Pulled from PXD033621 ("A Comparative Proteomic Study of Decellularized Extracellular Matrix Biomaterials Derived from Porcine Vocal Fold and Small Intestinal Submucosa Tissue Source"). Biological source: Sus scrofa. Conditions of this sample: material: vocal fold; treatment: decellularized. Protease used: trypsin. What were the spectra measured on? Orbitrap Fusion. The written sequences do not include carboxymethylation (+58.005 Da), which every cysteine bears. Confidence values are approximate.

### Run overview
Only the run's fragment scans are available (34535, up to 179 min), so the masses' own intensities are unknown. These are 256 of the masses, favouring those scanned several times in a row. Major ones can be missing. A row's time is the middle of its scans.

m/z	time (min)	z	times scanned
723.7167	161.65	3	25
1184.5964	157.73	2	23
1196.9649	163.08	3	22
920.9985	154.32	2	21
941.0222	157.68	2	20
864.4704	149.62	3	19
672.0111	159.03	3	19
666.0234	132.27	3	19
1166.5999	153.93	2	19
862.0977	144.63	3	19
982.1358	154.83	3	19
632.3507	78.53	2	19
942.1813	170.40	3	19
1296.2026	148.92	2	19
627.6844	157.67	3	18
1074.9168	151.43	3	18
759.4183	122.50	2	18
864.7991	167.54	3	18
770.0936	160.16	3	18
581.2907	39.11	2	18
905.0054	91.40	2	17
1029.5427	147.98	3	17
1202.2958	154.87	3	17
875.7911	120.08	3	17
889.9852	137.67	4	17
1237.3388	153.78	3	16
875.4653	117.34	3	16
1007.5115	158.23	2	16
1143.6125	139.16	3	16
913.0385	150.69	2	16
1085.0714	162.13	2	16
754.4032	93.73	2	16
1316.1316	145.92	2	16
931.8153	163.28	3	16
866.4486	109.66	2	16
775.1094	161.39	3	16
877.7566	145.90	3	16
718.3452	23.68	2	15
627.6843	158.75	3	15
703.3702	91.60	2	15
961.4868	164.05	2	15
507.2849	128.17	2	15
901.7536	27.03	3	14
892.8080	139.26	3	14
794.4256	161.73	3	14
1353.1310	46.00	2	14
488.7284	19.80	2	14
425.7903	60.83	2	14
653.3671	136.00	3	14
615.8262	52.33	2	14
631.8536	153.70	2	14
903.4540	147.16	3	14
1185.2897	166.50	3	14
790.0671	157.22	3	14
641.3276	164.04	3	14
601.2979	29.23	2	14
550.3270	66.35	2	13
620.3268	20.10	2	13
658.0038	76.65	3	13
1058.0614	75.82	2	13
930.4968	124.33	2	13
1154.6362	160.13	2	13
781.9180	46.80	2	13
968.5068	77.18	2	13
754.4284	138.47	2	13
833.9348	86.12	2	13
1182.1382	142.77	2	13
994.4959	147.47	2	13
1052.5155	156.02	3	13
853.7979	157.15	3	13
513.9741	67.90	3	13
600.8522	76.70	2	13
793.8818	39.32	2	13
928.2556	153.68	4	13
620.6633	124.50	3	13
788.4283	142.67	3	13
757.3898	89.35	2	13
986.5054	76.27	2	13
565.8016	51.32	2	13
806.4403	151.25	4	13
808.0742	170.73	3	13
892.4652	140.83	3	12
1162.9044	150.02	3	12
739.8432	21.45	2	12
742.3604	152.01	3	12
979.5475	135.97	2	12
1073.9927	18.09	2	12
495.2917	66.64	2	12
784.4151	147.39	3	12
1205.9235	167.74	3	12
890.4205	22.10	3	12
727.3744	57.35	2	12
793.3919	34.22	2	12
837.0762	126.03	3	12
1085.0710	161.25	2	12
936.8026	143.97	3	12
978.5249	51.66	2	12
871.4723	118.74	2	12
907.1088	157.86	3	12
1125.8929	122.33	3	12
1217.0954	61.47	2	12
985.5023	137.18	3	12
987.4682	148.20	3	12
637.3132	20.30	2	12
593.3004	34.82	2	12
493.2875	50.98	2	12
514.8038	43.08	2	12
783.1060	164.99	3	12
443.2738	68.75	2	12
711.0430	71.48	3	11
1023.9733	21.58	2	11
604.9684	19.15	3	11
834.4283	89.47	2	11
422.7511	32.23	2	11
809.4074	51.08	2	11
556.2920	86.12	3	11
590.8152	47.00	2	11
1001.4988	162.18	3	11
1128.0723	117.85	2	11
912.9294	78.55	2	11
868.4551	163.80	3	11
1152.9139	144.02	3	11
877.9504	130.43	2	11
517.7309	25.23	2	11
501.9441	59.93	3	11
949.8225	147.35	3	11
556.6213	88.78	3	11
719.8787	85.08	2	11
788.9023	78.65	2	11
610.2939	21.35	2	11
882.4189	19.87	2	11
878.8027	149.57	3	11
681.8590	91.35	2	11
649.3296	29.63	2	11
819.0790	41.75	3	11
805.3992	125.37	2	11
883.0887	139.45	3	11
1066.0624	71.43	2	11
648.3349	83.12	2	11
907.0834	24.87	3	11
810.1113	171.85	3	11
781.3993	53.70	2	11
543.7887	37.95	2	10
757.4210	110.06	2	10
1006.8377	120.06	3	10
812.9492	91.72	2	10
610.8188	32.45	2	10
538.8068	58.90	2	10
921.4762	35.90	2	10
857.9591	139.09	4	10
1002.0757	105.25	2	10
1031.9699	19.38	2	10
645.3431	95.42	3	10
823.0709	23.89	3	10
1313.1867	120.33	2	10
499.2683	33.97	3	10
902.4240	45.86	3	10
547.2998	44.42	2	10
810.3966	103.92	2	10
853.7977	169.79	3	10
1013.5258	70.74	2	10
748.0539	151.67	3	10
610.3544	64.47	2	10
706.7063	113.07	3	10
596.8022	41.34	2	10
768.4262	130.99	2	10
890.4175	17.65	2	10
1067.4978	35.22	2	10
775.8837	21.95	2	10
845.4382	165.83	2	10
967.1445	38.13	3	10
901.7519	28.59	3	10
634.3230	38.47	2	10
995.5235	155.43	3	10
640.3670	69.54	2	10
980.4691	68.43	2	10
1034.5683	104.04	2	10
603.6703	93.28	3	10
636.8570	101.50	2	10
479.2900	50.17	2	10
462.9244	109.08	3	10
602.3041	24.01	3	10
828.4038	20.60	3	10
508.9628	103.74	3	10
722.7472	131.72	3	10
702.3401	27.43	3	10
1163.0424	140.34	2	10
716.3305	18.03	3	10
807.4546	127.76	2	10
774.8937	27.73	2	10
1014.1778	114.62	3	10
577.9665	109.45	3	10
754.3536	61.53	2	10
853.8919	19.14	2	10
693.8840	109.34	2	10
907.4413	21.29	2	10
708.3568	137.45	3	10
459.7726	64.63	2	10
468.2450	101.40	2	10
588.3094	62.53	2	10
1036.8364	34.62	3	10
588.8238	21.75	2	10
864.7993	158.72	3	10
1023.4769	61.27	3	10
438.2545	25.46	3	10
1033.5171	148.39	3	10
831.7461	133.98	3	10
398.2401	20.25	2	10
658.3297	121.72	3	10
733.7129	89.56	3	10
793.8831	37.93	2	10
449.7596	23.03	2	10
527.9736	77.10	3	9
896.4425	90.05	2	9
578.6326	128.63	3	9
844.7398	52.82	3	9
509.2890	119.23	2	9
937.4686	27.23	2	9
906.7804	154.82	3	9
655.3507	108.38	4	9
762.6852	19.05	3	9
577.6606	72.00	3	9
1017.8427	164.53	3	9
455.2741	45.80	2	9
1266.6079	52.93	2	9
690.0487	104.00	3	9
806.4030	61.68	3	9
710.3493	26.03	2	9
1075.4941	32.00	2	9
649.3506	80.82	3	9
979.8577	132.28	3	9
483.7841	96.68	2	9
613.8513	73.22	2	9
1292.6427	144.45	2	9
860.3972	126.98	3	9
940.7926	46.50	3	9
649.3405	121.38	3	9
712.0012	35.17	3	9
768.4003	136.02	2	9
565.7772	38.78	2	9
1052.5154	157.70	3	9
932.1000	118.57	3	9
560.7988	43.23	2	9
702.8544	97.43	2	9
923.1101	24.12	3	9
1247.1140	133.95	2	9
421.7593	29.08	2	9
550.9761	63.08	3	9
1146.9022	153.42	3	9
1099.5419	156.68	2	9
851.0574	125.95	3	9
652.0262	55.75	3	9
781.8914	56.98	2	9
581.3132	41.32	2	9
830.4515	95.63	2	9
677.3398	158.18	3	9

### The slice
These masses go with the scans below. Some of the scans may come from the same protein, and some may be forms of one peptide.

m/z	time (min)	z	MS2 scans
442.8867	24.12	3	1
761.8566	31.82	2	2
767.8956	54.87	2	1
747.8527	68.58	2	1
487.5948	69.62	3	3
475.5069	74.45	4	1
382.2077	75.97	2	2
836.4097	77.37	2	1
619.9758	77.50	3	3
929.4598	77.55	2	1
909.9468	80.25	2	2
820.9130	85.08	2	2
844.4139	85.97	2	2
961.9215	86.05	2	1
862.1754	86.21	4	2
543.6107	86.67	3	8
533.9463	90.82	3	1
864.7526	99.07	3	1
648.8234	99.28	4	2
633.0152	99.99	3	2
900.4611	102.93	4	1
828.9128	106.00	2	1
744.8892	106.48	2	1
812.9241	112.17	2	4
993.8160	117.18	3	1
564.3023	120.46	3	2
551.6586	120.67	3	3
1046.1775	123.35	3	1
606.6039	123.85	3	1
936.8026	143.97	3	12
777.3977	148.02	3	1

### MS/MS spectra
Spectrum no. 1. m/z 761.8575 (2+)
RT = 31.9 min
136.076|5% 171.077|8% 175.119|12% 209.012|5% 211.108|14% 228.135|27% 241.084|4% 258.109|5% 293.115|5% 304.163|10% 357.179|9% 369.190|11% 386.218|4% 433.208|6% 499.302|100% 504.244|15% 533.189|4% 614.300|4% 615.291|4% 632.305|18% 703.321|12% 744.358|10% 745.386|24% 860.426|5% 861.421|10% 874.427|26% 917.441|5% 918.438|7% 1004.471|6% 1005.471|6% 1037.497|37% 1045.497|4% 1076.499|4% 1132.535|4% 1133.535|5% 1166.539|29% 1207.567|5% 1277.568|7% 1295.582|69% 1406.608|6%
Fragment ions:
mz,ion
175.119,y1
304.163,y2
433.208,y3
504.244,y4
632.305,y5
745.386,y6
874.427,y7
1037.497,y8
1166.539,y9
1295.582,y10
228.135,b2
357.179,b3
614.300,y5-H2O
1277.568,y10-H2O
1406.608,y11-NH3
703.321,y11-H2O^2
211.108,b2-NH3
258.109,internal QE
293.115,internal EY
136.076,imm Y
Possible sequences:
* VQEEYELQAEER | 0.99
From: IF rod domain-containing protein (A0A8D1IC22)

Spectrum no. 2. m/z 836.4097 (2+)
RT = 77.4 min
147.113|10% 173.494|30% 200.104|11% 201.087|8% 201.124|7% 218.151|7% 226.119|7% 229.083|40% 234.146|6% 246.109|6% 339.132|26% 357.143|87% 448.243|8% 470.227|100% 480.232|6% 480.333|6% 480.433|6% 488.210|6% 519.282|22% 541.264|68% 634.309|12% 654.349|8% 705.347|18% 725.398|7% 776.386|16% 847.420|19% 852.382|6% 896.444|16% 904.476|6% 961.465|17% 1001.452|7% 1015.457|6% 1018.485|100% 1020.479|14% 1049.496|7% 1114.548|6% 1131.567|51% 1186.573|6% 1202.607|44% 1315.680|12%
Fragment ions:
mz,ion
147.113,y1
218.151,y2
448.243,y4
519.282,y5
634.309,y6
705.347,y7
776.386,y8
847.420,y9
961.465,y10
1018.485,y11
1131.567,y12
1202.607,y13
1315.680,y14
229.083,b2
357.143,b3
470.227,b4
541.264,b5
654.349,b6
896.444,b9
201.124,y2-NH3
1001.452,y11-NH3
1114.548,y12-NH3
339.132,b3-H2O
201.087,a2
200.104,internal AQ
Possible sequences:
* [+27.9949]-EAQLALGNAAADATEAK | 0.90
From: Laminin subunit gamma-1 (LAMC1, A0A8D0REQ7)

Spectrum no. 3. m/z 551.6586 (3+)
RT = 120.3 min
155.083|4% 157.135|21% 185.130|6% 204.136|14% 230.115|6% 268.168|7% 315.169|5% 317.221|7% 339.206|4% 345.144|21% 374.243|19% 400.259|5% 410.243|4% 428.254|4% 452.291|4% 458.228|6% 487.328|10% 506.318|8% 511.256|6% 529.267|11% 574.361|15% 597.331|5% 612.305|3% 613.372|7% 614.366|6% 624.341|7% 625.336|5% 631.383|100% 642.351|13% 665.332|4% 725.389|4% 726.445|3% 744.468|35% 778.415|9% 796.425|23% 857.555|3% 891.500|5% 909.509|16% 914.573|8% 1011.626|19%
Fragment ions:
mz,ion
204.136,y2
317.221,y3
374.243,y4
487.328,y5
574.361,y6
631.383,y7
744.468,y8
857.555,y9
914.573,y10
1011.626,y11
506.318,y11^2
185.130,b2
529.267,b5
642.351,b6
796.425,b8
909.509,b9
613.372,y7-H2O
268.168,b3-H2O
511.256,b5-H2O
624.341,b6-H2O
778.415,b8-H2O
891.500,b9-H2O
157.135,a2
155.083,internal PG
230.115,internal TQ
315.169,internal GSLG
345.144,internal TQD
458.228,internal ITQD
Possible sequences:
* AITQDLPGLLGSLGLGK | 0.99
From: Sarcalumenin (SRL, F1RK48)

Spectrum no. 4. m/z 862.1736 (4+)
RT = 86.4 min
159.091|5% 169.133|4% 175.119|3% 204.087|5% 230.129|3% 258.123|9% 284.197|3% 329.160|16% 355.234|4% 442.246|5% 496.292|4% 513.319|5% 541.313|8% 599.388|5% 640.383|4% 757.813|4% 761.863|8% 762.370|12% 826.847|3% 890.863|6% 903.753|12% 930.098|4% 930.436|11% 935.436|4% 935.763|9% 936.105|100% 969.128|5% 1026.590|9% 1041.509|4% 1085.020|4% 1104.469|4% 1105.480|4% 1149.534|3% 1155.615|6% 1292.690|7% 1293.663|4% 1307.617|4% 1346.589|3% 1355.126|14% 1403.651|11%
Fragment ions:
mz,ion
175.119,y1
599.388,y5
1026.590,y9
1292.690,y11
1041.509,y17^2
1085.020,y18^2
1355.126,y23^2
903.753,y23^3
1403.651,y24^2
936.105,y24^3
969.128,y25^3
258.123,b2
329.160,b3
442.246,b4
541.313,b5
640.383,b6
230.129,a2
513.319,a5
284.197,internal ALV
355.234,internal AALV
159.091,imm W
Possible sequences:
* WAALVVPPGEEQSYTCHVQHEGLQEPLTLR | 0.90
From: Ig-like domain-containing protein (A0A4X1VIX9)

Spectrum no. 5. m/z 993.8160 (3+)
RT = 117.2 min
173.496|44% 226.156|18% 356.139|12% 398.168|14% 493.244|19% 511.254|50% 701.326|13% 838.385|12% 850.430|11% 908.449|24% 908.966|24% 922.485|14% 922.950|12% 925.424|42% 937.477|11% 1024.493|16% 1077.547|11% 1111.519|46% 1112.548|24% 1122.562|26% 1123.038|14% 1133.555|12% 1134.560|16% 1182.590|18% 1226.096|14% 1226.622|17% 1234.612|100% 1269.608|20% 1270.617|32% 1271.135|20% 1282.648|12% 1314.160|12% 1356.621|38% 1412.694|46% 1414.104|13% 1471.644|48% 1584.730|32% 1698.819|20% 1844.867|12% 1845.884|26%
Fragment ions:
mz,ion
701.326,y5
838.385,y6
925.424,y7
1024.493,y8
1111.519,y9
1269.608,y11
1356.621,y12
1471.644,y13
1584.730,y14
1844.867,y16
922.950,y16^2
1234.612,y22^2
1412.694,y26^2
511.254,b6
1226.096,y22-NH3^2
493.244,b6-H2O
398.168,internal PQGD
1270.617,y11 M+1
1845.884,y16 M+1
Possible sequences:
* GPPTSAPQGDLLFLLDSSASVSHYEFSR at M+1 | 0.50
* GPPTSAPQ[+0.9840]GDLLFLLDSSASVSHYEFSR | 0.20
From: von Willebrand factor A domain-containing protein 1 (A0A8D1SI14), if the peptide is right

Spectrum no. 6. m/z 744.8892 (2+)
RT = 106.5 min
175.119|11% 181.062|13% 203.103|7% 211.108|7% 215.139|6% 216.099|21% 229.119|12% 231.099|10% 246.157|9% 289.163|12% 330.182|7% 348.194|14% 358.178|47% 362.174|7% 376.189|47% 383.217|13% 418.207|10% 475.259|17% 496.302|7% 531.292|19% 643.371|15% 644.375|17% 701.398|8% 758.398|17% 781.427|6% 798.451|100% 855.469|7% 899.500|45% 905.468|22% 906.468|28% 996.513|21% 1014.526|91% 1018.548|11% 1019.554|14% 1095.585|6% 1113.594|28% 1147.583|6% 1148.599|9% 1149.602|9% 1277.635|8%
Fragment ions:
mz,ion
175.119,y1
289.163,y2
418.207,y3
531.292,y4
644.375,y5
701.398,y6
798.451,y7
899.500,y8
1014.526,y9
1113.594,y10
229.119,b2
376.189,b3
475.259,b4
781.427,y7-NH3
996.513,y9-H2O
1095.585,y10-H2O
211.108,b2-H2O
358.178,b3-H2O
348.194,a3
362.174,internal FVD
Possible sequences:
* [+27.9949]-VTFVDTPGIIENR | 0.90
From: Sarcalumenin (SRL, F1RK48)

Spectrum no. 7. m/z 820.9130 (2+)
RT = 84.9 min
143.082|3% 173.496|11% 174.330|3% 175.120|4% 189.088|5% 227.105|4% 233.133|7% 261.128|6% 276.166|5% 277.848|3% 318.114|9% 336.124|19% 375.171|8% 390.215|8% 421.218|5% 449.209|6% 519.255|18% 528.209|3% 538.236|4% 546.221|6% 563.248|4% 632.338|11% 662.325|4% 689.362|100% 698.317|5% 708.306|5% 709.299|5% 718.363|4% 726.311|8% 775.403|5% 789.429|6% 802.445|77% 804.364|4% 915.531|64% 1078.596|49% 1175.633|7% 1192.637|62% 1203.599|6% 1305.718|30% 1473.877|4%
Fragment ions:
mz,ion
175.120,y1
276.166,y2
390.215,y3
519.255,y4
632.338,y5
689.362,y6
802.445,y7
915.531,y8
1078.596,y9
1192.637,y10
1305.718,y11
189.088,b2
336.124,b3
449.209,b4
563.248,b5
726.311,b6
718.363,y12-NH3^2
318.114,b3-H2O
546.221,b5-NH3
708.306,b6-H2O
775.403,b7-CH4SO
698.317,a6
233.133,internal M[+15.9949]I-CO
261.128,internal M[+15.9949]I
375.171,internal M[+15.9949]IN
538.236,internal M[+15.9949]INY
Possible sequences:
* STM[+15.9949]INYLLGLENTR | 0.90
From: Sarcalumenin (SRL, F1RK48)

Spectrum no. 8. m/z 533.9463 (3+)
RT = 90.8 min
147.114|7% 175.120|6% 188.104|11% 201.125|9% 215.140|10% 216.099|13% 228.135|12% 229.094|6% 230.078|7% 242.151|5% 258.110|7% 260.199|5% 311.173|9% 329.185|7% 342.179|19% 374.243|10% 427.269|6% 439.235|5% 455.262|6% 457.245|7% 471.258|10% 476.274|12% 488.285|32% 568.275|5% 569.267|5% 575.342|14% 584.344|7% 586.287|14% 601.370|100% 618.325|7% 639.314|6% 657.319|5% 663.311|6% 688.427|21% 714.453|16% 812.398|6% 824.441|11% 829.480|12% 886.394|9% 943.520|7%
Fragment ions:
mz,ion
147.114,y1
260.199,y2
374.243,y3
488.285,y4
601.370,y5
714.453,y6
829.480,y7
943.520,y8
216.099,b2
329.185,b3
457.245,b4
586.287,b5
657.319,b6
886.394,b8
471.258,y4-NH3
584.344,y5-NH3
311.173,b3-H2O
439.235,b4-H2O
568.275,b5-H2O
569.267,b5-NH3
639.314,b6-H2O
188.104,a2
215.140,internal TL
229.094,internal NN
230.078,internal ND
242.151,internal LQ
258.110,internal QE
342.179,internal LNN
455.262,internal ILNN
Possible sequences:
* NTLQEANDILNNLK | 0.90
From: Laminin subunit gamma-1 (LAMC1, A0A8D0REQ7)
Further peaks fit a co-eluting peptide: LNQNLNDVLVSLEK [z=3] - b2 228.135, y4 476.274, y5 575.342, y6 688.427, b7 812.398

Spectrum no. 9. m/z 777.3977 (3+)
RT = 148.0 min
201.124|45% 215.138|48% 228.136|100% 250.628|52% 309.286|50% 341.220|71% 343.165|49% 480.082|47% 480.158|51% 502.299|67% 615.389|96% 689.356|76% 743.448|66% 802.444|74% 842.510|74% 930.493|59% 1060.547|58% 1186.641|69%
Fragment ions:
mz,ion
689.356,y11^2
228.136,b2
341.220,b3
Possible sequences:
* QVIPGLEQ[+0.9840]SLLDMCVGEKRR | 0.15
* QVIPGLEQSLLDMCVGEKRR at M+1 | 0.10
From: peptidylprolyl isomerase (A0A4X1WDW0), if the peptide is right

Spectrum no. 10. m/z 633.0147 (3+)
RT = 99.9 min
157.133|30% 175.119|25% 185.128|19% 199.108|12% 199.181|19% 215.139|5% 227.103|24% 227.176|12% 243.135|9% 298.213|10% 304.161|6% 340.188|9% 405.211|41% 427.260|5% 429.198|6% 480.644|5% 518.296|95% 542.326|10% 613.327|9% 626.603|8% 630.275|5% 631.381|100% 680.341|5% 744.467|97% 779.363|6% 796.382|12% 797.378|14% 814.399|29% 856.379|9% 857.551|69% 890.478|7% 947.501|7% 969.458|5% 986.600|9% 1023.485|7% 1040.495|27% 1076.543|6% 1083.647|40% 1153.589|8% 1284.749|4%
Fragment ions:
mz,ion
175.119,y1
304.161,y2
405.211,y3
518.296,y4
631.381,y5
744.467,y6
857.551,y7
986.600,y8
1083.647,y9
542.326,y9^2
185.128,b2
298.213,b3
427.260,b4
613.327,b6
814.399,b8
1040.495,b10
1153.589,b11
796.382,b8-H2O
797.378,b8-NH3
157.133,a2
199.108,internal PE-CO
199.181,internal LL-CO
215.139,internal LT
227.103,internal PE
227.176,internal LL
243.135,internal LE
340.188,internal PEI
429.198,internal LEGE
Possible sequences:
* ALLEGESNPEILILTER | 0.99
From: IF rod domain-containing protein (A0A8D1IC22)

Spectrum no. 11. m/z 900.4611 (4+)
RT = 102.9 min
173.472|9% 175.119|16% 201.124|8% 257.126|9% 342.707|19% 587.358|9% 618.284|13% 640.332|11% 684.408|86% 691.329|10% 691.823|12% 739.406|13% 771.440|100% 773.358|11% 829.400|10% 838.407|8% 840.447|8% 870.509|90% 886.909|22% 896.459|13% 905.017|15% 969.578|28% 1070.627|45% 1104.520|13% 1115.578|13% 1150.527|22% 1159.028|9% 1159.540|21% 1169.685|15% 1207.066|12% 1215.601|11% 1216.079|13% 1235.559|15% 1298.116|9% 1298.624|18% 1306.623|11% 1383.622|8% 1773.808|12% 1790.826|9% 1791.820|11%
Fragment ions:
mz,ion
175.119,y1
587.358,y5
684.408,y6
342.707,y6^2
771.440,y7
870.509,y8
969.578,y9
1070.627,y10
1169.685,y11
905.017,y17^2
257.126,b2
838.407,b14^2
1790.826,b15
1159.028,b20^2
1104.520,b10-NH3
1235.559,b11-NH3
618.284,b11-NH3^2
691.329,b12-H2O^2
829.400,b14-H2O^2
1773.808,b15-NH3
886.909,b15-H2O^2
1150.527,b20-NH3^2
1207.066,b21-NH3^2
1306.623,b23-H2O^2
201.124,internal VT
640.332,internal PEKGDI
1791.820,b15 M+1
Possible sequences:
* QQTPDRPSPNMFYIDPEKGDIVTVVSPALLDR | 0.90
From: Cadherin-13 (CDH13, A0A8D0JU15)

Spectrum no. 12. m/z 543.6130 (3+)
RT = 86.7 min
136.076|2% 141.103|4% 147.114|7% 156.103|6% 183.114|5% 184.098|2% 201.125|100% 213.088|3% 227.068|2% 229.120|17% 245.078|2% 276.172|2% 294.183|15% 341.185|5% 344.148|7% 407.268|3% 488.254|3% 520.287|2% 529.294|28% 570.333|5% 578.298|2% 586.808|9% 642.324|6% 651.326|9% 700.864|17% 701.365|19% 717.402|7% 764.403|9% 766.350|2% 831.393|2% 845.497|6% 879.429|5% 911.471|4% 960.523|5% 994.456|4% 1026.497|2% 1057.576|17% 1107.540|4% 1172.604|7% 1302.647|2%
Fragment ions:
mz,ion
147.114,y1
294.183,y2
407.268,y3
570.333,y4
717.402,y5
845.497,y6
960.523,y7
1057.576,y8
529.294,y8^2
1172.604,y9
586.808,y9^2
651.326,y10^2
700.864,y11^2
229.120,b2
276.172,y2-H2O
520.287,y8-H2O^2
578.298,y9-NH3^2
642.324,y10-H2O^2
201.125,a2
213.088,internal DP
227.068,internal ED-H2O
245.078,internal ED
341.185,internal PDK
344.148,internal VED
488.254,internal PDKF
764.403,internal PDKFYI
136.076,imm Y
701.365,y11^2 M+1
Possible sequences:
* DIVEDPDKFYIFK | 0.99
From: Sarcalumenin (SRL, F1RK48)

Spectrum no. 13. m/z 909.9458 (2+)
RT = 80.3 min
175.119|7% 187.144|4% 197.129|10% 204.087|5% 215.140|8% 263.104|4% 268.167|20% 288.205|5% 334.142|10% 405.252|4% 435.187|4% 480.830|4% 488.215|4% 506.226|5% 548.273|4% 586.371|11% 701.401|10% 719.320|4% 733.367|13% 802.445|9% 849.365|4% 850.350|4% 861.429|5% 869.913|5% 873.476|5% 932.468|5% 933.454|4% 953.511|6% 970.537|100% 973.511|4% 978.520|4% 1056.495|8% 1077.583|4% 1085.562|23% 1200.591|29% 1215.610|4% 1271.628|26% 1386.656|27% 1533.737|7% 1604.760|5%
Fragment ions:
mz,ion
175.119,y1
288.205,y2
586.371,y5
701.401,y6
802.445,y7
873.476,y8
970.537,y9
1085.562,y10
1200.591,y11
1271.628,y12
1386.656,y13
1533.737,y14
1604.760,y15
215.140,b2
548.273,b5
849.365,b8
953.511,y9-NH3
197.129,b2-H2O
268.167,b3-H2O
187.144,a2
263.104,internal FD
334.142,internal AFD
435.187,internal TAFD
Possible sequences:
* ITAFDADDPATDNALLR | 0.99
From: Cadherin-13 (CDH13, A0A8D0JU15)

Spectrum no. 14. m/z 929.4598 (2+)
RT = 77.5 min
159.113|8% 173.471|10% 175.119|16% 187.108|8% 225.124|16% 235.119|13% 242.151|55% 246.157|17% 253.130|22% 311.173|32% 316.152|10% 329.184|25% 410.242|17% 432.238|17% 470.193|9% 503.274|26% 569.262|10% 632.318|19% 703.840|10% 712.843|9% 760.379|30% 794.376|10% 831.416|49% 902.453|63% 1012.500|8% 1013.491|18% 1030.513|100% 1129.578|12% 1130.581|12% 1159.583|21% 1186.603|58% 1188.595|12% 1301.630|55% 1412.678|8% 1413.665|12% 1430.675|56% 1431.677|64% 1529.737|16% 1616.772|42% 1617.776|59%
Fragment ions:
mz,ion
175.119,y1
246.157,y2
432.238,y3
503.274,y4
632.318,y5
760.379,y6
831.416,y7
902.453,y8
1030.513,y9
1129.578,y10
1186.603,y11
1301.630,y12
1430.675,y13
1529.737,y14
1616.772,y15
242.151,b2
329.184,b3
1012.500,y9-H2O
1013.491,y9-NH3
225.124,b2-NH3
311.173,b3-H2O
410.242,b4-H2O
159.113,internal SV-CO
187.108,internal SV
316.152,internal SVE
1130.581,y10 M+1
1431.677,y13 M+1
1617.776,y15 M+1
Possible sequences:
* LQSVEDGVQAAQEAWAR | 0.99
From: Cytoskeleton-associated protein 4 (A0A480YZR2)

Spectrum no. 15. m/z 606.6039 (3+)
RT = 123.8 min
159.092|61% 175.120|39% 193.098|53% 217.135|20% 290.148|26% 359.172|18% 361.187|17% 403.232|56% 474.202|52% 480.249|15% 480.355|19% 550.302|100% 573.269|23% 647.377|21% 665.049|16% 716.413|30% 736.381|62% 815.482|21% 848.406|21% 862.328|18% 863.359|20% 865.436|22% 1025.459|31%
Fragment ions:
mz,ion
175.120,y1
290.148,y2
403.232,y3
550.302,y4
736.381,y5
1025.459,y7
193.098,a2
359.172,internal PFN
474.202,internal PFND
573.269,internal PFNDV
159.092,imm W
Possible sequences:
* GYPFNDVCQWFIDR | 0.90
From: Sarcalumenin (SRL, F1RK48)

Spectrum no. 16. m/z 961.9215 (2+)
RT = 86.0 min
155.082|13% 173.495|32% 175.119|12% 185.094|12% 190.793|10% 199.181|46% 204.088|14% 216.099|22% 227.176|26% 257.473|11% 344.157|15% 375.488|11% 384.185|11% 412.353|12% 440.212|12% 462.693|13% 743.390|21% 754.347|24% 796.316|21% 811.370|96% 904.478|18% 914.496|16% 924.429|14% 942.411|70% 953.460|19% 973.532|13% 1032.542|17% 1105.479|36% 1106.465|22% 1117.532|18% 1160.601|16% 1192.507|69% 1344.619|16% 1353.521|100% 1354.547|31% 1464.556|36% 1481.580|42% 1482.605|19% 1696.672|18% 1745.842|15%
Fragment ions:
mz,ion
754.347,y6
811.370,y7
942.411,y8
1105.479,y9
1192.507,y10
1353.521,y11
1481.580,y12
1696.672,y14
227.176,b2
1464.556,y12-NH3
796.316,y13-H2O^2
199.181,a2
216.099,internal SQ
344.157,internal SQQ
Possible sequences:
* LLSQQCSYMGGCFLEK | 0.99
From: Sarcalumenin (SRL, F1RK48)

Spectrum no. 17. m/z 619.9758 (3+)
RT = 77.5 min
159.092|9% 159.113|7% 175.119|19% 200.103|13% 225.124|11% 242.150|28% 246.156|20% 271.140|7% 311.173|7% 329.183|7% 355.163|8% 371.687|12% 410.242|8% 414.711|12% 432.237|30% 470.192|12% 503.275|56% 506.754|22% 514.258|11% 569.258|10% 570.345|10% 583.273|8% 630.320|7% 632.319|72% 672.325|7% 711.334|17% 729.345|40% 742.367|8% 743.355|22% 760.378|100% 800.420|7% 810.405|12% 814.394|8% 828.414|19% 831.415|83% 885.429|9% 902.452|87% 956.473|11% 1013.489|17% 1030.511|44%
Same neutral mass as scan 14, in a different charge state and at about the same time. Recurring here: scan 14's y2, y3, y4, y5, y6, y7, y8 and y9.
Fragment ions:
mz,ion
175.119,y1
246.156,y2
432.237,y3
503.275,y4
632.319,y5
760.378,y6
831.415,y7
902.452,y8
1030.511,y9
242.150,b2
329.183,b3
672.325,b6
729.345,b7
828.414,b8
956.473,b9
742.367,y6-H2O
743.355,y6-NH3
371.687,y6-H2O^2
814.394,y7-NH3
885.429,y8-NH3
1013.489,y9-NH3
506.754,y9-H2O^2
225.124,b2-NH3
311.173,b3-H2O
410.242,b4-H2O
711.334,b7-H2O
810.405,b8-H2O
800.420,a8
200.103,internal QA
271.140,internal QAA
159.092,imm W
Possible sequences:
* LQSVEDGVQAAQEAWAR | 0.99
From: Cytoskeleton-associated protein 4 (A0A480YZR2)

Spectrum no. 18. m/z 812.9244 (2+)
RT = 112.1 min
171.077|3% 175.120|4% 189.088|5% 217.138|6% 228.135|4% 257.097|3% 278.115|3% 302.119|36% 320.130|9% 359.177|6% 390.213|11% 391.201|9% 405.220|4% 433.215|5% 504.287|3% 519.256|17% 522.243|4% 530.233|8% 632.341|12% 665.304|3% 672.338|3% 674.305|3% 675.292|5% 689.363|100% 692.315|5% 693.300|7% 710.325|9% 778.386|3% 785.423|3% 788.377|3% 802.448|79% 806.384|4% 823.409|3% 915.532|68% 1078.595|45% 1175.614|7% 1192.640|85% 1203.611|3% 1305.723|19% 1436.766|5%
Relative to scan 7, the neutral mass is about 15.98 Da lighter. The peaks in common include scan 7's y4, y5, y6, y7, y8, y9, y10 and y11. Moved by the same mass: that scan's b6 to 710.325.
Fragment ions:
mz,ion
175.120,y1
390.213,y3
519.256,y4
632.341,y5
689.363,y6
802.448,y7
915.532,y8
1078.595,y9
1192.640,y10
1305.723,y11
1436.766,y12
189.088,b2
320.130,b3
433.215,b4
710.325,b6
823.409,b7
672.338,y6-NH3
785.423,y7-NH3
1175.614,y10-NH3
171.077,b2-H2O
302.119,b3-H2O
530.233,b5-NH3
692.315,b6-H2O
693.300,b6-NH3
806.384,b7-NH3
405.220,a4
228.135,internal IN
278.115,internal NY
359.177,internal MIN
391.201,internal INY
504.287,internal INYL
522.243,internal MINY
Possible sequences:
* STMINYLLGLENTR | 0.99
From: Sarcalumenin (SRL, F1RK48)

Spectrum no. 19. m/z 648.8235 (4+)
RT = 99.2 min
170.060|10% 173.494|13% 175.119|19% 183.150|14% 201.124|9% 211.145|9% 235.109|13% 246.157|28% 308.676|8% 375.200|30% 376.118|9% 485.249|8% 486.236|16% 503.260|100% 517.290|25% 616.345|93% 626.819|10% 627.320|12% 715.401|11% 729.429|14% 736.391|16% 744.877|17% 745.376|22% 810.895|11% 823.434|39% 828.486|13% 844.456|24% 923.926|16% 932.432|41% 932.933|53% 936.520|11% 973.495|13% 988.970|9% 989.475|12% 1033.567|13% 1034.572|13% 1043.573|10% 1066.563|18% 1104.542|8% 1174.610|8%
Fragment ions:
mz,ion
175.119,y1
246.157,y2
375.200,y3
503.260,y4
616.345,y5
308.676,y5^2
729.429,y6
844.456,y7
973.495,y8
1104.542,y9
715.401,b6
828.486,b7
1043.573,b9
1174.610,b10
744.877,b13^2
932.432,b16^2
988.970,b17^2
485.249,y4-H2O
486.236,y4-NH3
923.926,b16-NH3^2
201.124,internal IS
376.118,internal MED
745.376,b13^2 M+1
932.933,b16^2 M+1
989.475,b17^2 M+1
Possible sequences:
* KKLETDISQMQGEMEDILQEAR | 0.99
From: Myosin-2 (MYH2, Q9TV63)

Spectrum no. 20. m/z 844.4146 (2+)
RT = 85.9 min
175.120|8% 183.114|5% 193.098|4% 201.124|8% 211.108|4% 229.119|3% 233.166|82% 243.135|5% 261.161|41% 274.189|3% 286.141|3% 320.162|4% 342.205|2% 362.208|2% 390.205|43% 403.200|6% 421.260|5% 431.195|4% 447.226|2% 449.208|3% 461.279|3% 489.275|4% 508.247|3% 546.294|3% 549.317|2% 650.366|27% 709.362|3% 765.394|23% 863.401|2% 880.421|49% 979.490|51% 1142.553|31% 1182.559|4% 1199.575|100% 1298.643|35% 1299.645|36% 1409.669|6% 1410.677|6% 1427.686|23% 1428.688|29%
Fragment ions:
mz,ion
175.120,y1
274.189,y2
421.260,y3
549.317,y4
650.366,y5
765.394,y6
880.421,y7
979.490,y8
1142.553,y9
1199.575,y10
1298.643,y11
1427.686,y12
261.161,b2
390.205,b3
489.275,b4
546.294,b5
709.362,b6
863.401,y7-NH3
1182.559,y10-NH3
1409.669,y12-H2O
233.166,a2
362.208,a3
461.279,a4
201.124,internal EV-CO
211.108,internal EV-H2O
229.119,internal EV
243.135,internal IE
286.141,internal EVG
320.162,internal VGY
342.205,internal IEV
449.208,internal EVGY
1299.645,y11 M+1
1410.677,y12-H2O M+1
1428.688,y12 M+1
Possible sequences:
* FIEVGYVDDTQFVR | 0.65
* FLEVGYVDDTQFVR | 0.20
From: a variant or close relative of Ig-like domain-containing protein (A0A4X1VIX9)

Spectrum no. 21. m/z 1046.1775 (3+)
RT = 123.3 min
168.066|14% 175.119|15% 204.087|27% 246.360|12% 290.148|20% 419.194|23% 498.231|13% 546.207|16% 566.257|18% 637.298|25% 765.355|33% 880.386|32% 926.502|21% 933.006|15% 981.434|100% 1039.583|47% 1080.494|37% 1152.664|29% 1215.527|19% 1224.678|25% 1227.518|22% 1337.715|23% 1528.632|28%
Fragment ions:
mz,ion
175.119,y1
290.148,y2
419.194,y3
566.257,y4
637.298,y5
765.355,y6
880.386,y7
981.434,y8
1080.494,y9
1227.518,y10
1528.632,y13
926.502,b8
1039.583,b9
1152.664,b10
Possible sequences:
* AKLQELENLIANLGTGDEM[+15.9949]VTDQAFEDR | 0.99
From: Laminin subunit gamma-1 (LAMC1, A0A8D0REQ7)

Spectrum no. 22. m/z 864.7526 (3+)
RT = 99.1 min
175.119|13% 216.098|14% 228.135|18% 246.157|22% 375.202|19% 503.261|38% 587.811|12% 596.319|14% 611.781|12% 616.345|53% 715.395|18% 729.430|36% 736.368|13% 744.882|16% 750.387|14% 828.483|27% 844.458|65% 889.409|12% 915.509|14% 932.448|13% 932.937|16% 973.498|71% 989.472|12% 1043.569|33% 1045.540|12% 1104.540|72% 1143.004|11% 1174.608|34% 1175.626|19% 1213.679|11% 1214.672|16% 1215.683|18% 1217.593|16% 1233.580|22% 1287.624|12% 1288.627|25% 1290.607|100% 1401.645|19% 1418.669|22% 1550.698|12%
The same neutral mass as scan 19, in a different charge state and at about the same time. Recurring here: scan 19's y2, y3, y4, y5, y6, y7, y8 and y9.
Fragment ions:
mz,ion
175.119,y1
246.157,y2
375.202,y3
503.261,y4
616.345,y5
729.430,y6
844.458,y7
973.498,y8
1104.540,y9
1233.580,y10
1290.607,y11
1418.669,y12
715.395,b6
828.483,b7
915.509,b8
1043.569,b9
1174.608,b10
587.811,b10^2
744.882,b13^2
1401.645,y12-NH3
736.368,b13-NH3^2
216.098,internal SQ
Possible sequences:
* KKLETDISQMQGEMEDILQEAR | 0.90
From: Myosin-2 (MYH2, Q9TV63)

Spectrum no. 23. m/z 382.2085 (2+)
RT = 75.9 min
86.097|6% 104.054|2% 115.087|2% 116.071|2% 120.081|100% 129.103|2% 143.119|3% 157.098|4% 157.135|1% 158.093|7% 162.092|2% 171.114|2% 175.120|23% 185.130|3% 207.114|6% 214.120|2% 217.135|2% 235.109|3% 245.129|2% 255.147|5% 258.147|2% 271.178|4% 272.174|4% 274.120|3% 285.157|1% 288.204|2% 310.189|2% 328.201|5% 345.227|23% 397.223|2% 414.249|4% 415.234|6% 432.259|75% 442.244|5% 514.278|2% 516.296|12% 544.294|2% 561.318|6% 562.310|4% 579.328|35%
Fragment ions:
mz,ion
175.120,y1
345.227,y3
432.259,y4
579.328,y5
158.093,y1-NH3
328.201,y3-NH3
414.249,y4-H2O
415.234,y4-NH3
561.318,y5-H2O
157.098,a2
143.119,internal LG-CO
171.114,internal LG
207.114,internal FS-CO
217.135,internal PF-CO
235.109,internal FS
245.129,internal PF
258.147,internal SLG
86.097,imm L/I
120.081,imm F
Possible sequences:
* SPFSLGR | 0.90
From: Glycogen [starch] synthase (GYS2, A0A287B5W1)

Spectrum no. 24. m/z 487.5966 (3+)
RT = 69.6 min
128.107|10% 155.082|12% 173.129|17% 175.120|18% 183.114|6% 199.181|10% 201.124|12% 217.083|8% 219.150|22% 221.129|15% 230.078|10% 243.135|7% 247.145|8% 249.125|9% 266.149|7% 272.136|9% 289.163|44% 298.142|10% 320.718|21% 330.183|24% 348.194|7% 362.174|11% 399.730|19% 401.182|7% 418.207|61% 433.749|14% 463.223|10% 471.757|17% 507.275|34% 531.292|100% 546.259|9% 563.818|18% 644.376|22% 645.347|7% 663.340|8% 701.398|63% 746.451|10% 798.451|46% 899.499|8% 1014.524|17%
Relative to scan 6, the neutral mass is about 28.00 Da lighter. The peaks in common include that scan's y2, y3, y4, y5, y6, y7, y8 and y9. Shifted by that mass: that scan's b2 to 201.124, b3 to 348.194.
Fragment ions:
mz,ion
175.120,y1
289.163,y2
418.207,y3
531.292,y4
266.149,y4^2
644.376,y5
701.398,y6
798.451,y7
399.730,y7^2
899.499,y8
1014.524,y9
201.124,b2
348.194,b3
663.340,b6
272.136,y2-NH3
401.182,y3-NH3
183.114,b2-H2O
330.183,b3-H2O
173.129,a2
155.082,internal PG
217.083,internal DT
219.150,internal FV-CO
221.129,internal TF-CO
243.135,internal IE
247.145,internal FV
249.125,internal TF
362.174,internal FVD
463.223,internal TFVD
Possible sequences:
* VTFVDTPGIIENR | 0.99
From: Sarcalumenin (SRL, F1RK48)

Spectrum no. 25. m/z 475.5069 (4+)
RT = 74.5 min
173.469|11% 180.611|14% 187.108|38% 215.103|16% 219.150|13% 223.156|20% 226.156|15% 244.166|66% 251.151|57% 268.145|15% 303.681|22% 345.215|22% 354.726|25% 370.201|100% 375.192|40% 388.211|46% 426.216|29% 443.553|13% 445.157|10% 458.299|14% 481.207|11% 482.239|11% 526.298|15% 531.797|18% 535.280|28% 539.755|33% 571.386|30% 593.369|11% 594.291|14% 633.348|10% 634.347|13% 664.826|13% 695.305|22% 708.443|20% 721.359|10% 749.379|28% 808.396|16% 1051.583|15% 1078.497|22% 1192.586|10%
Fragment ions:
mz,ion
244.166,y2
345.215,y3
458.299,y4
571.386,y5
708.443,y6
354.726,y6^2
1051.583,y9
526.298,y9^2
633.348,y11^2
251.151,b2
388.211,b3
535.280,b4
268.145,b4^2
634.347,b5
749.379,b6
375.192,b6^2
482.239,b8^2
1078.497,b9
539.755,b9^2
664.826,b11^2
443.553,b11^3
226.156,y2-H2O
370.201,b3-H2O
223.156,a2
187.108,internal VD-CO
215.103,internal VD
445.157,internal DVDD
481.207,internal DDLH
Possible sequences:
* HLHFVDVDDLHIITPK | 0.99
From: von Willebrand factor A domain-containing protein 1 (A0A8D1SI14)

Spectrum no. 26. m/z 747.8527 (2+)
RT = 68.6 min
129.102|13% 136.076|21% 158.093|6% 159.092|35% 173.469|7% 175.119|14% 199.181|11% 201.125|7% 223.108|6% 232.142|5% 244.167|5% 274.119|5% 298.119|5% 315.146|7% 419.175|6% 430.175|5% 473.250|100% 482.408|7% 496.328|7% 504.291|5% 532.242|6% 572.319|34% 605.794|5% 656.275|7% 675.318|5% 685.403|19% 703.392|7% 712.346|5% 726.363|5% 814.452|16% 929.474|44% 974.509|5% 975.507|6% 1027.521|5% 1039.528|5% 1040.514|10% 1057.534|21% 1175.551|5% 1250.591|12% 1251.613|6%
Fragment ions:
mz,ion
175.119,y1
232.142,y2
473.250,y5
572.319,y6
685.403,y7
814.452,y8
929.474,y9
1057.534,y10
1175.551,b10
158.093,y1-NH3
1039.528,y10-H2O
1040.514,y10-NH3
419.175,b3-H2O
223.108,a2
274.119,internal SW
315.146,internal WQ
430.175,internal WQD
136.076,imm Y
159.092,imm W
Possible sequences:
* YSWQDEIVPGSGR at M+1 | 0.99
From: IF rod domain-containing protein (A0A8D1IC22)

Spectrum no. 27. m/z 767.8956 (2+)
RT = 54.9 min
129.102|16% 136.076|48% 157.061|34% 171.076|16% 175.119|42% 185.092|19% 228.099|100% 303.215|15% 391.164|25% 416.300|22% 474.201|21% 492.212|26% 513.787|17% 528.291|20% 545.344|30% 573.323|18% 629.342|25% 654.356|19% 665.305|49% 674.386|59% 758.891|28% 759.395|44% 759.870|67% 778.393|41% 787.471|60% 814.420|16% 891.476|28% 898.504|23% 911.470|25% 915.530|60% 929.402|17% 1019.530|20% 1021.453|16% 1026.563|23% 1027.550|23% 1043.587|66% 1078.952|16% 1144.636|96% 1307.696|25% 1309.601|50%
Fragment ions:
mz,ion
175.119,y1
303.215,y2
416.300,y3
545.344,y4
674.386,y5
787.471,y6
915.530,y7
1043.587,y8
1144.636,y9
1307.696,y10
654.356,y10^2
157.061,b1
228.099,b2
391.164,b3
492.212,b4
898.504,y7-NH3
1026.563,y8-NH3
513.787,y8-NH3^2
474.201,b4-H2O
758.891,p-H2O^2
136.076,imm Y
759.395,p-H2O^2 M+1
Possible sequences:
* [+27.9949]-QAYTQQIEELKR | 0.90
From: Myosin-2 (MYH2, Q9TV63)

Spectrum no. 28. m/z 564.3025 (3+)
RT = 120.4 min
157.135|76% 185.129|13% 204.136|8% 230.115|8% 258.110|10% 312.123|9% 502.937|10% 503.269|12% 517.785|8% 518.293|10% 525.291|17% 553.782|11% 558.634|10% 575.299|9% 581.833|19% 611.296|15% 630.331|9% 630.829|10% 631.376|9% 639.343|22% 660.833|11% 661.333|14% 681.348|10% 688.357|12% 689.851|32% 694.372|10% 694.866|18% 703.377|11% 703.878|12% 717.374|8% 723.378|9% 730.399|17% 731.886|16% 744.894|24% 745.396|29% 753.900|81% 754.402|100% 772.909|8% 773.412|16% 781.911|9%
Fragment ions: none made
Possible sequences: no reliable match

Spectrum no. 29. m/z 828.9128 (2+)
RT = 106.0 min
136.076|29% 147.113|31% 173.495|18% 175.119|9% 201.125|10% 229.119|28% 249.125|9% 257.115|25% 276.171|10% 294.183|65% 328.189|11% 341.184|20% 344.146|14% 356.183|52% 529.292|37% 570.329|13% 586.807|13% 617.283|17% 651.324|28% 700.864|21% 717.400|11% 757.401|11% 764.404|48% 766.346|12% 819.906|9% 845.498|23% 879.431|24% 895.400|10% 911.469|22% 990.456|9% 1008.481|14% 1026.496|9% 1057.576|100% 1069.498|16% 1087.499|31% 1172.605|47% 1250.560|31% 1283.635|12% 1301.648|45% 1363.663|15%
Compared with scan 12, the neutral mass is about 27.99 Da heavier. Shared peaks include scan 12's y5, y6, y8, y8^2, y9, y9^2, y10^2 and y11^2. Moved by the same mass: scan 12's b2 to 257.115.
Fragment ions:
mz,ion
147.113,y1
294.183,y2
570.329,y4
717.400,y5
845.498,y6
1057.576,y8
529.292,y8^2
1172.605,y9
586.807,y9^2
1301.648,y10
651.324,y10^2
700.864,y11^2
757.401,y12^2
257.115,b2
356.183,b3
1087.499,b9
1250.560,b10
1363.663,b11
276.171,y2-H2O
1283.635,y10-H2O
1069.498,b9-H2O
229.119,a2
328.189,a3
819.906,p-H2O^2
341.184,internal PDK
344.146,internal VED
764.404,internal PDKFYI
136.076,imm Y
Possible sequences:
* [+27.9949]-DIVEDPDKFYIFK | 0.85
From: Sarcalumenin (SRL, F1RK48)

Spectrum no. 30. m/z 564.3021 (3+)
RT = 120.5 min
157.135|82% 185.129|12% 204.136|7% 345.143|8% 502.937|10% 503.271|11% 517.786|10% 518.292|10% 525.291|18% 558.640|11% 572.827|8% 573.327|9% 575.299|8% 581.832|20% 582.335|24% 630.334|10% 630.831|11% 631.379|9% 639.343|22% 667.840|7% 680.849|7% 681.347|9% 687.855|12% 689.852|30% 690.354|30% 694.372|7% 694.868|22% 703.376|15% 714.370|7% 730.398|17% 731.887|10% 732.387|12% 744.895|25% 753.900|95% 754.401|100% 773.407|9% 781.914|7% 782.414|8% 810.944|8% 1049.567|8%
Fragment ions: none made
Possible sequences: unknown

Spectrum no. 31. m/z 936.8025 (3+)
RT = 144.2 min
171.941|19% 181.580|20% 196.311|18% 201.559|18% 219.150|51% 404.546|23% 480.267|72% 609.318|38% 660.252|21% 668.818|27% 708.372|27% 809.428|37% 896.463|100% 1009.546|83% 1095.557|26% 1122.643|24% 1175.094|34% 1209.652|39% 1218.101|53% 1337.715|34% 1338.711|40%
Fragment ions:
mz,ion
480.267,y4
609.318,y5
708.372,y6
809.428,y7
896.463,y8
1009.546,y9
1122.643,y10
1209.652,y11
1337.715,y12
219.150,a2
1338.711,y12 M+1
Possible sequences:
* VFQSSANYAENFIQSIISTVEPAHR | 0.90
From: Phosphoglucomutase-1 (A0A480K2R3)

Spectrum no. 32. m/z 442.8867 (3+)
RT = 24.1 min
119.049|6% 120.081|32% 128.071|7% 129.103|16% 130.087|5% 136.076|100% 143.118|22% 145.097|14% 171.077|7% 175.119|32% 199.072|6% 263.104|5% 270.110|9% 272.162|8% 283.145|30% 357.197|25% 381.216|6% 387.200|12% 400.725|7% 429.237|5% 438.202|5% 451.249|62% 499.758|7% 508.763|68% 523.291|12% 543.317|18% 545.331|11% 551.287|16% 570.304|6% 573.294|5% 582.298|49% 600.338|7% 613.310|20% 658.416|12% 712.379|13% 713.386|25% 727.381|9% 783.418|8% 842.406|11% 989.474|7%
Fragment ions:
mz,ion
175.119,y1
387.200,y3
400.725,y7^2
451.249,y8^2
508.763,y9^2
582.298,y10^2
613.310,y5-NH3
712.379,y6-NH3
783.418,y7-NH3
499.758,y9-H2O^2
573.294,y10-H2O^2
283.145,a2
263.104,internal FD
272.162,internal TAV
120.081,imm F
136.076,imm Y
Possible sequences:
* YFDTAVSRPDR | 0.99
From: a variant or close relative of Ig-like domain-containing protein (A0A4X1VIX9)

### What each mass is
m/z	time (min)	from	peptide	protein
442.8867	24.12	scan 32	YFDTAVSRPDR	a variant or close relative of Ig-like domain-containing protein (A0A4X1VIX9)
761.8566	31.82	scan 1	VQEEYELQAEER	IF rod domain-containing protein (A0A8D1IC22)
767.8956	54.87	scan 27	[+27.9949]-QAYTQQIEELKR	MYH2
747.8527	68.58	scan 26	YSWQDEIVPGSGR at M+1	IF rod domain-containing protein (A0A8D1IC22)
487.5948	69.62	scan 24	VTFVDTPGIIENR	SRL
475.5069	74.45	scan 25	HLHFVDVDDLHIITPK	von Willebrand factor A domain-containing protein 1 (A0A8D1SI14)
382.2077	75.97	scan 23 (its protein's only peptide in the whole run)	SPFSLGR	GYS2 (rests on one peptide)
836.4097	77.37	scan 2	[+27.9949]-EAQLALGNAAADATEAK	LAMC1
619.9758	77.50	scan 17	LQSVEDGVQAAQEAWAR	Cytoskeleton-associated protein 4 (A0A480YZR2)
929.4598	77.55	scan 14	LQSVEDGVQAAQEAWAR	Cytoskeleton-associated protein 4 (A0A480YZR2)
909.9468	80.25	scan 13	ITAFDADDPATDNALLR	CDH13
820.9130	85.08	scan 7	STM[+15.9949]INYLLGLENTR	SRL
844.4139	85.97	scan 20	FIEVGYVDDTQFVR (I or L uncertain)	a variant or close relative of Ig-like domain-containing protein (A0A4X1VIX9)
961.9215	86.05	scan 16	LLSQQCSYMGGCFLEK	SRL
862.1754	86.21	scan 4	WAALVVPPGEEQSYTCHVQHEGLQEPLTLR	Ig-like domain-containing protein (A0A4X1VIX9)
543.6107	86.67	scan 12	DIVEDPDKFYIFK	SRL
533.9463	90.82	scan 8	NTLQEANDILNNLK	LAMC1
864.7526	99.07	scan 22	KKLETDISQMQGEMEDILQEAR	MYH2
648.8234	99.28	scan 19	KKLETDISQMQGEMEDILQEAR	MYH2
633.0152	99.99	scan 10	ALLEGESNPEILILTER	IF rod domain-containing protein (A0A8D1IC22)
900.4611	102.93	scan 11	QQTPDRPSPNMFYIDPEKGDIVTVVSPALLDR	CDH13
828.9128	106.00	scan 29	[+27.9949]-DIVEDPDKFYIFK	SRL
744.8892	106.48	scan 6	[+27.9949]-VTFVDTPGIIENR	SRL
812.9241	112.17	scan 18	STMINYLLGLENTR	SRL
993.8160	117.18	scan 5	GPPTSAPQGDLLFLLDSSASVSHYEFSR at M+1 (uncertain)	von Willebrand factor A domain-containing protein 1 (A0A8D1SI14), if the peptide is right
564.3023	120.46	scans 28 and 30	not assigned	-
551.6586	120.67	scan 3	AITQDLPGLLGSLGLGK	SRL
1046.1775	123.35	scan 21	AKLQELENLIANLGTGDEM[+15.9949]VTDQAFEDR	LAMC1
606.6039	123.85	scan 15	GYPFNDVCQWFIDR	SRL
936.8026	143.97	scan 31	VFQSSANYAENFIQSIISTVEPAHR	Phosphoglucomutase-1 (A0A480K2R3)
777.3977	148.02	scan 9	QVIPGLEQ[+0.9840]SLLDMCVGEKRR (only a guess)	peptidylprolyl isomerase (A0A4X1WDW0), if the peptide is right

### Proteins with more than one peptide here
- Scans 1, 10 and 26: 3 peptides of IF rod domain-containing protein (A0A8D1IC22). These scans cover residues 258-269, 313-329 and 855-867 of its 1561 residues.
- Scans 2, 8 and 21: 3 peptides of Laminin subunit gamma-1 (LAMC1, A0A8D0REQ7). These scans cover residues 1046-1073, 1357-1370 and 1406-1422 of its 1608 residues.
- Scans 3, 6, 7, 12, 15, 16, 18, 24 and 29: 6 peptides of Sarcalumenin (SRL, F1RK48). These scans cover residues 438-451, 517-529, 535-548, 701-713, 746-761 and 765-781 of its 804 residues.
- Scans 4, 20 and 32: 3 peptides of Ig-like domain-containing protein (A0A4X1VIX9) or of its close relatives.
- Scans 11 and 13: 2 peptides of Cadherin-13 (CDH13, A0A8D0JU15). These scans cover residues 278-294 and 299-330 of its 771 residues.
- Scans 19, 22 and 27: 2 peptides of Myosin-2 (MYH2, Q9TV63). These scans cover residues 1310-1321 and 1732-1753 of its 1939 residues.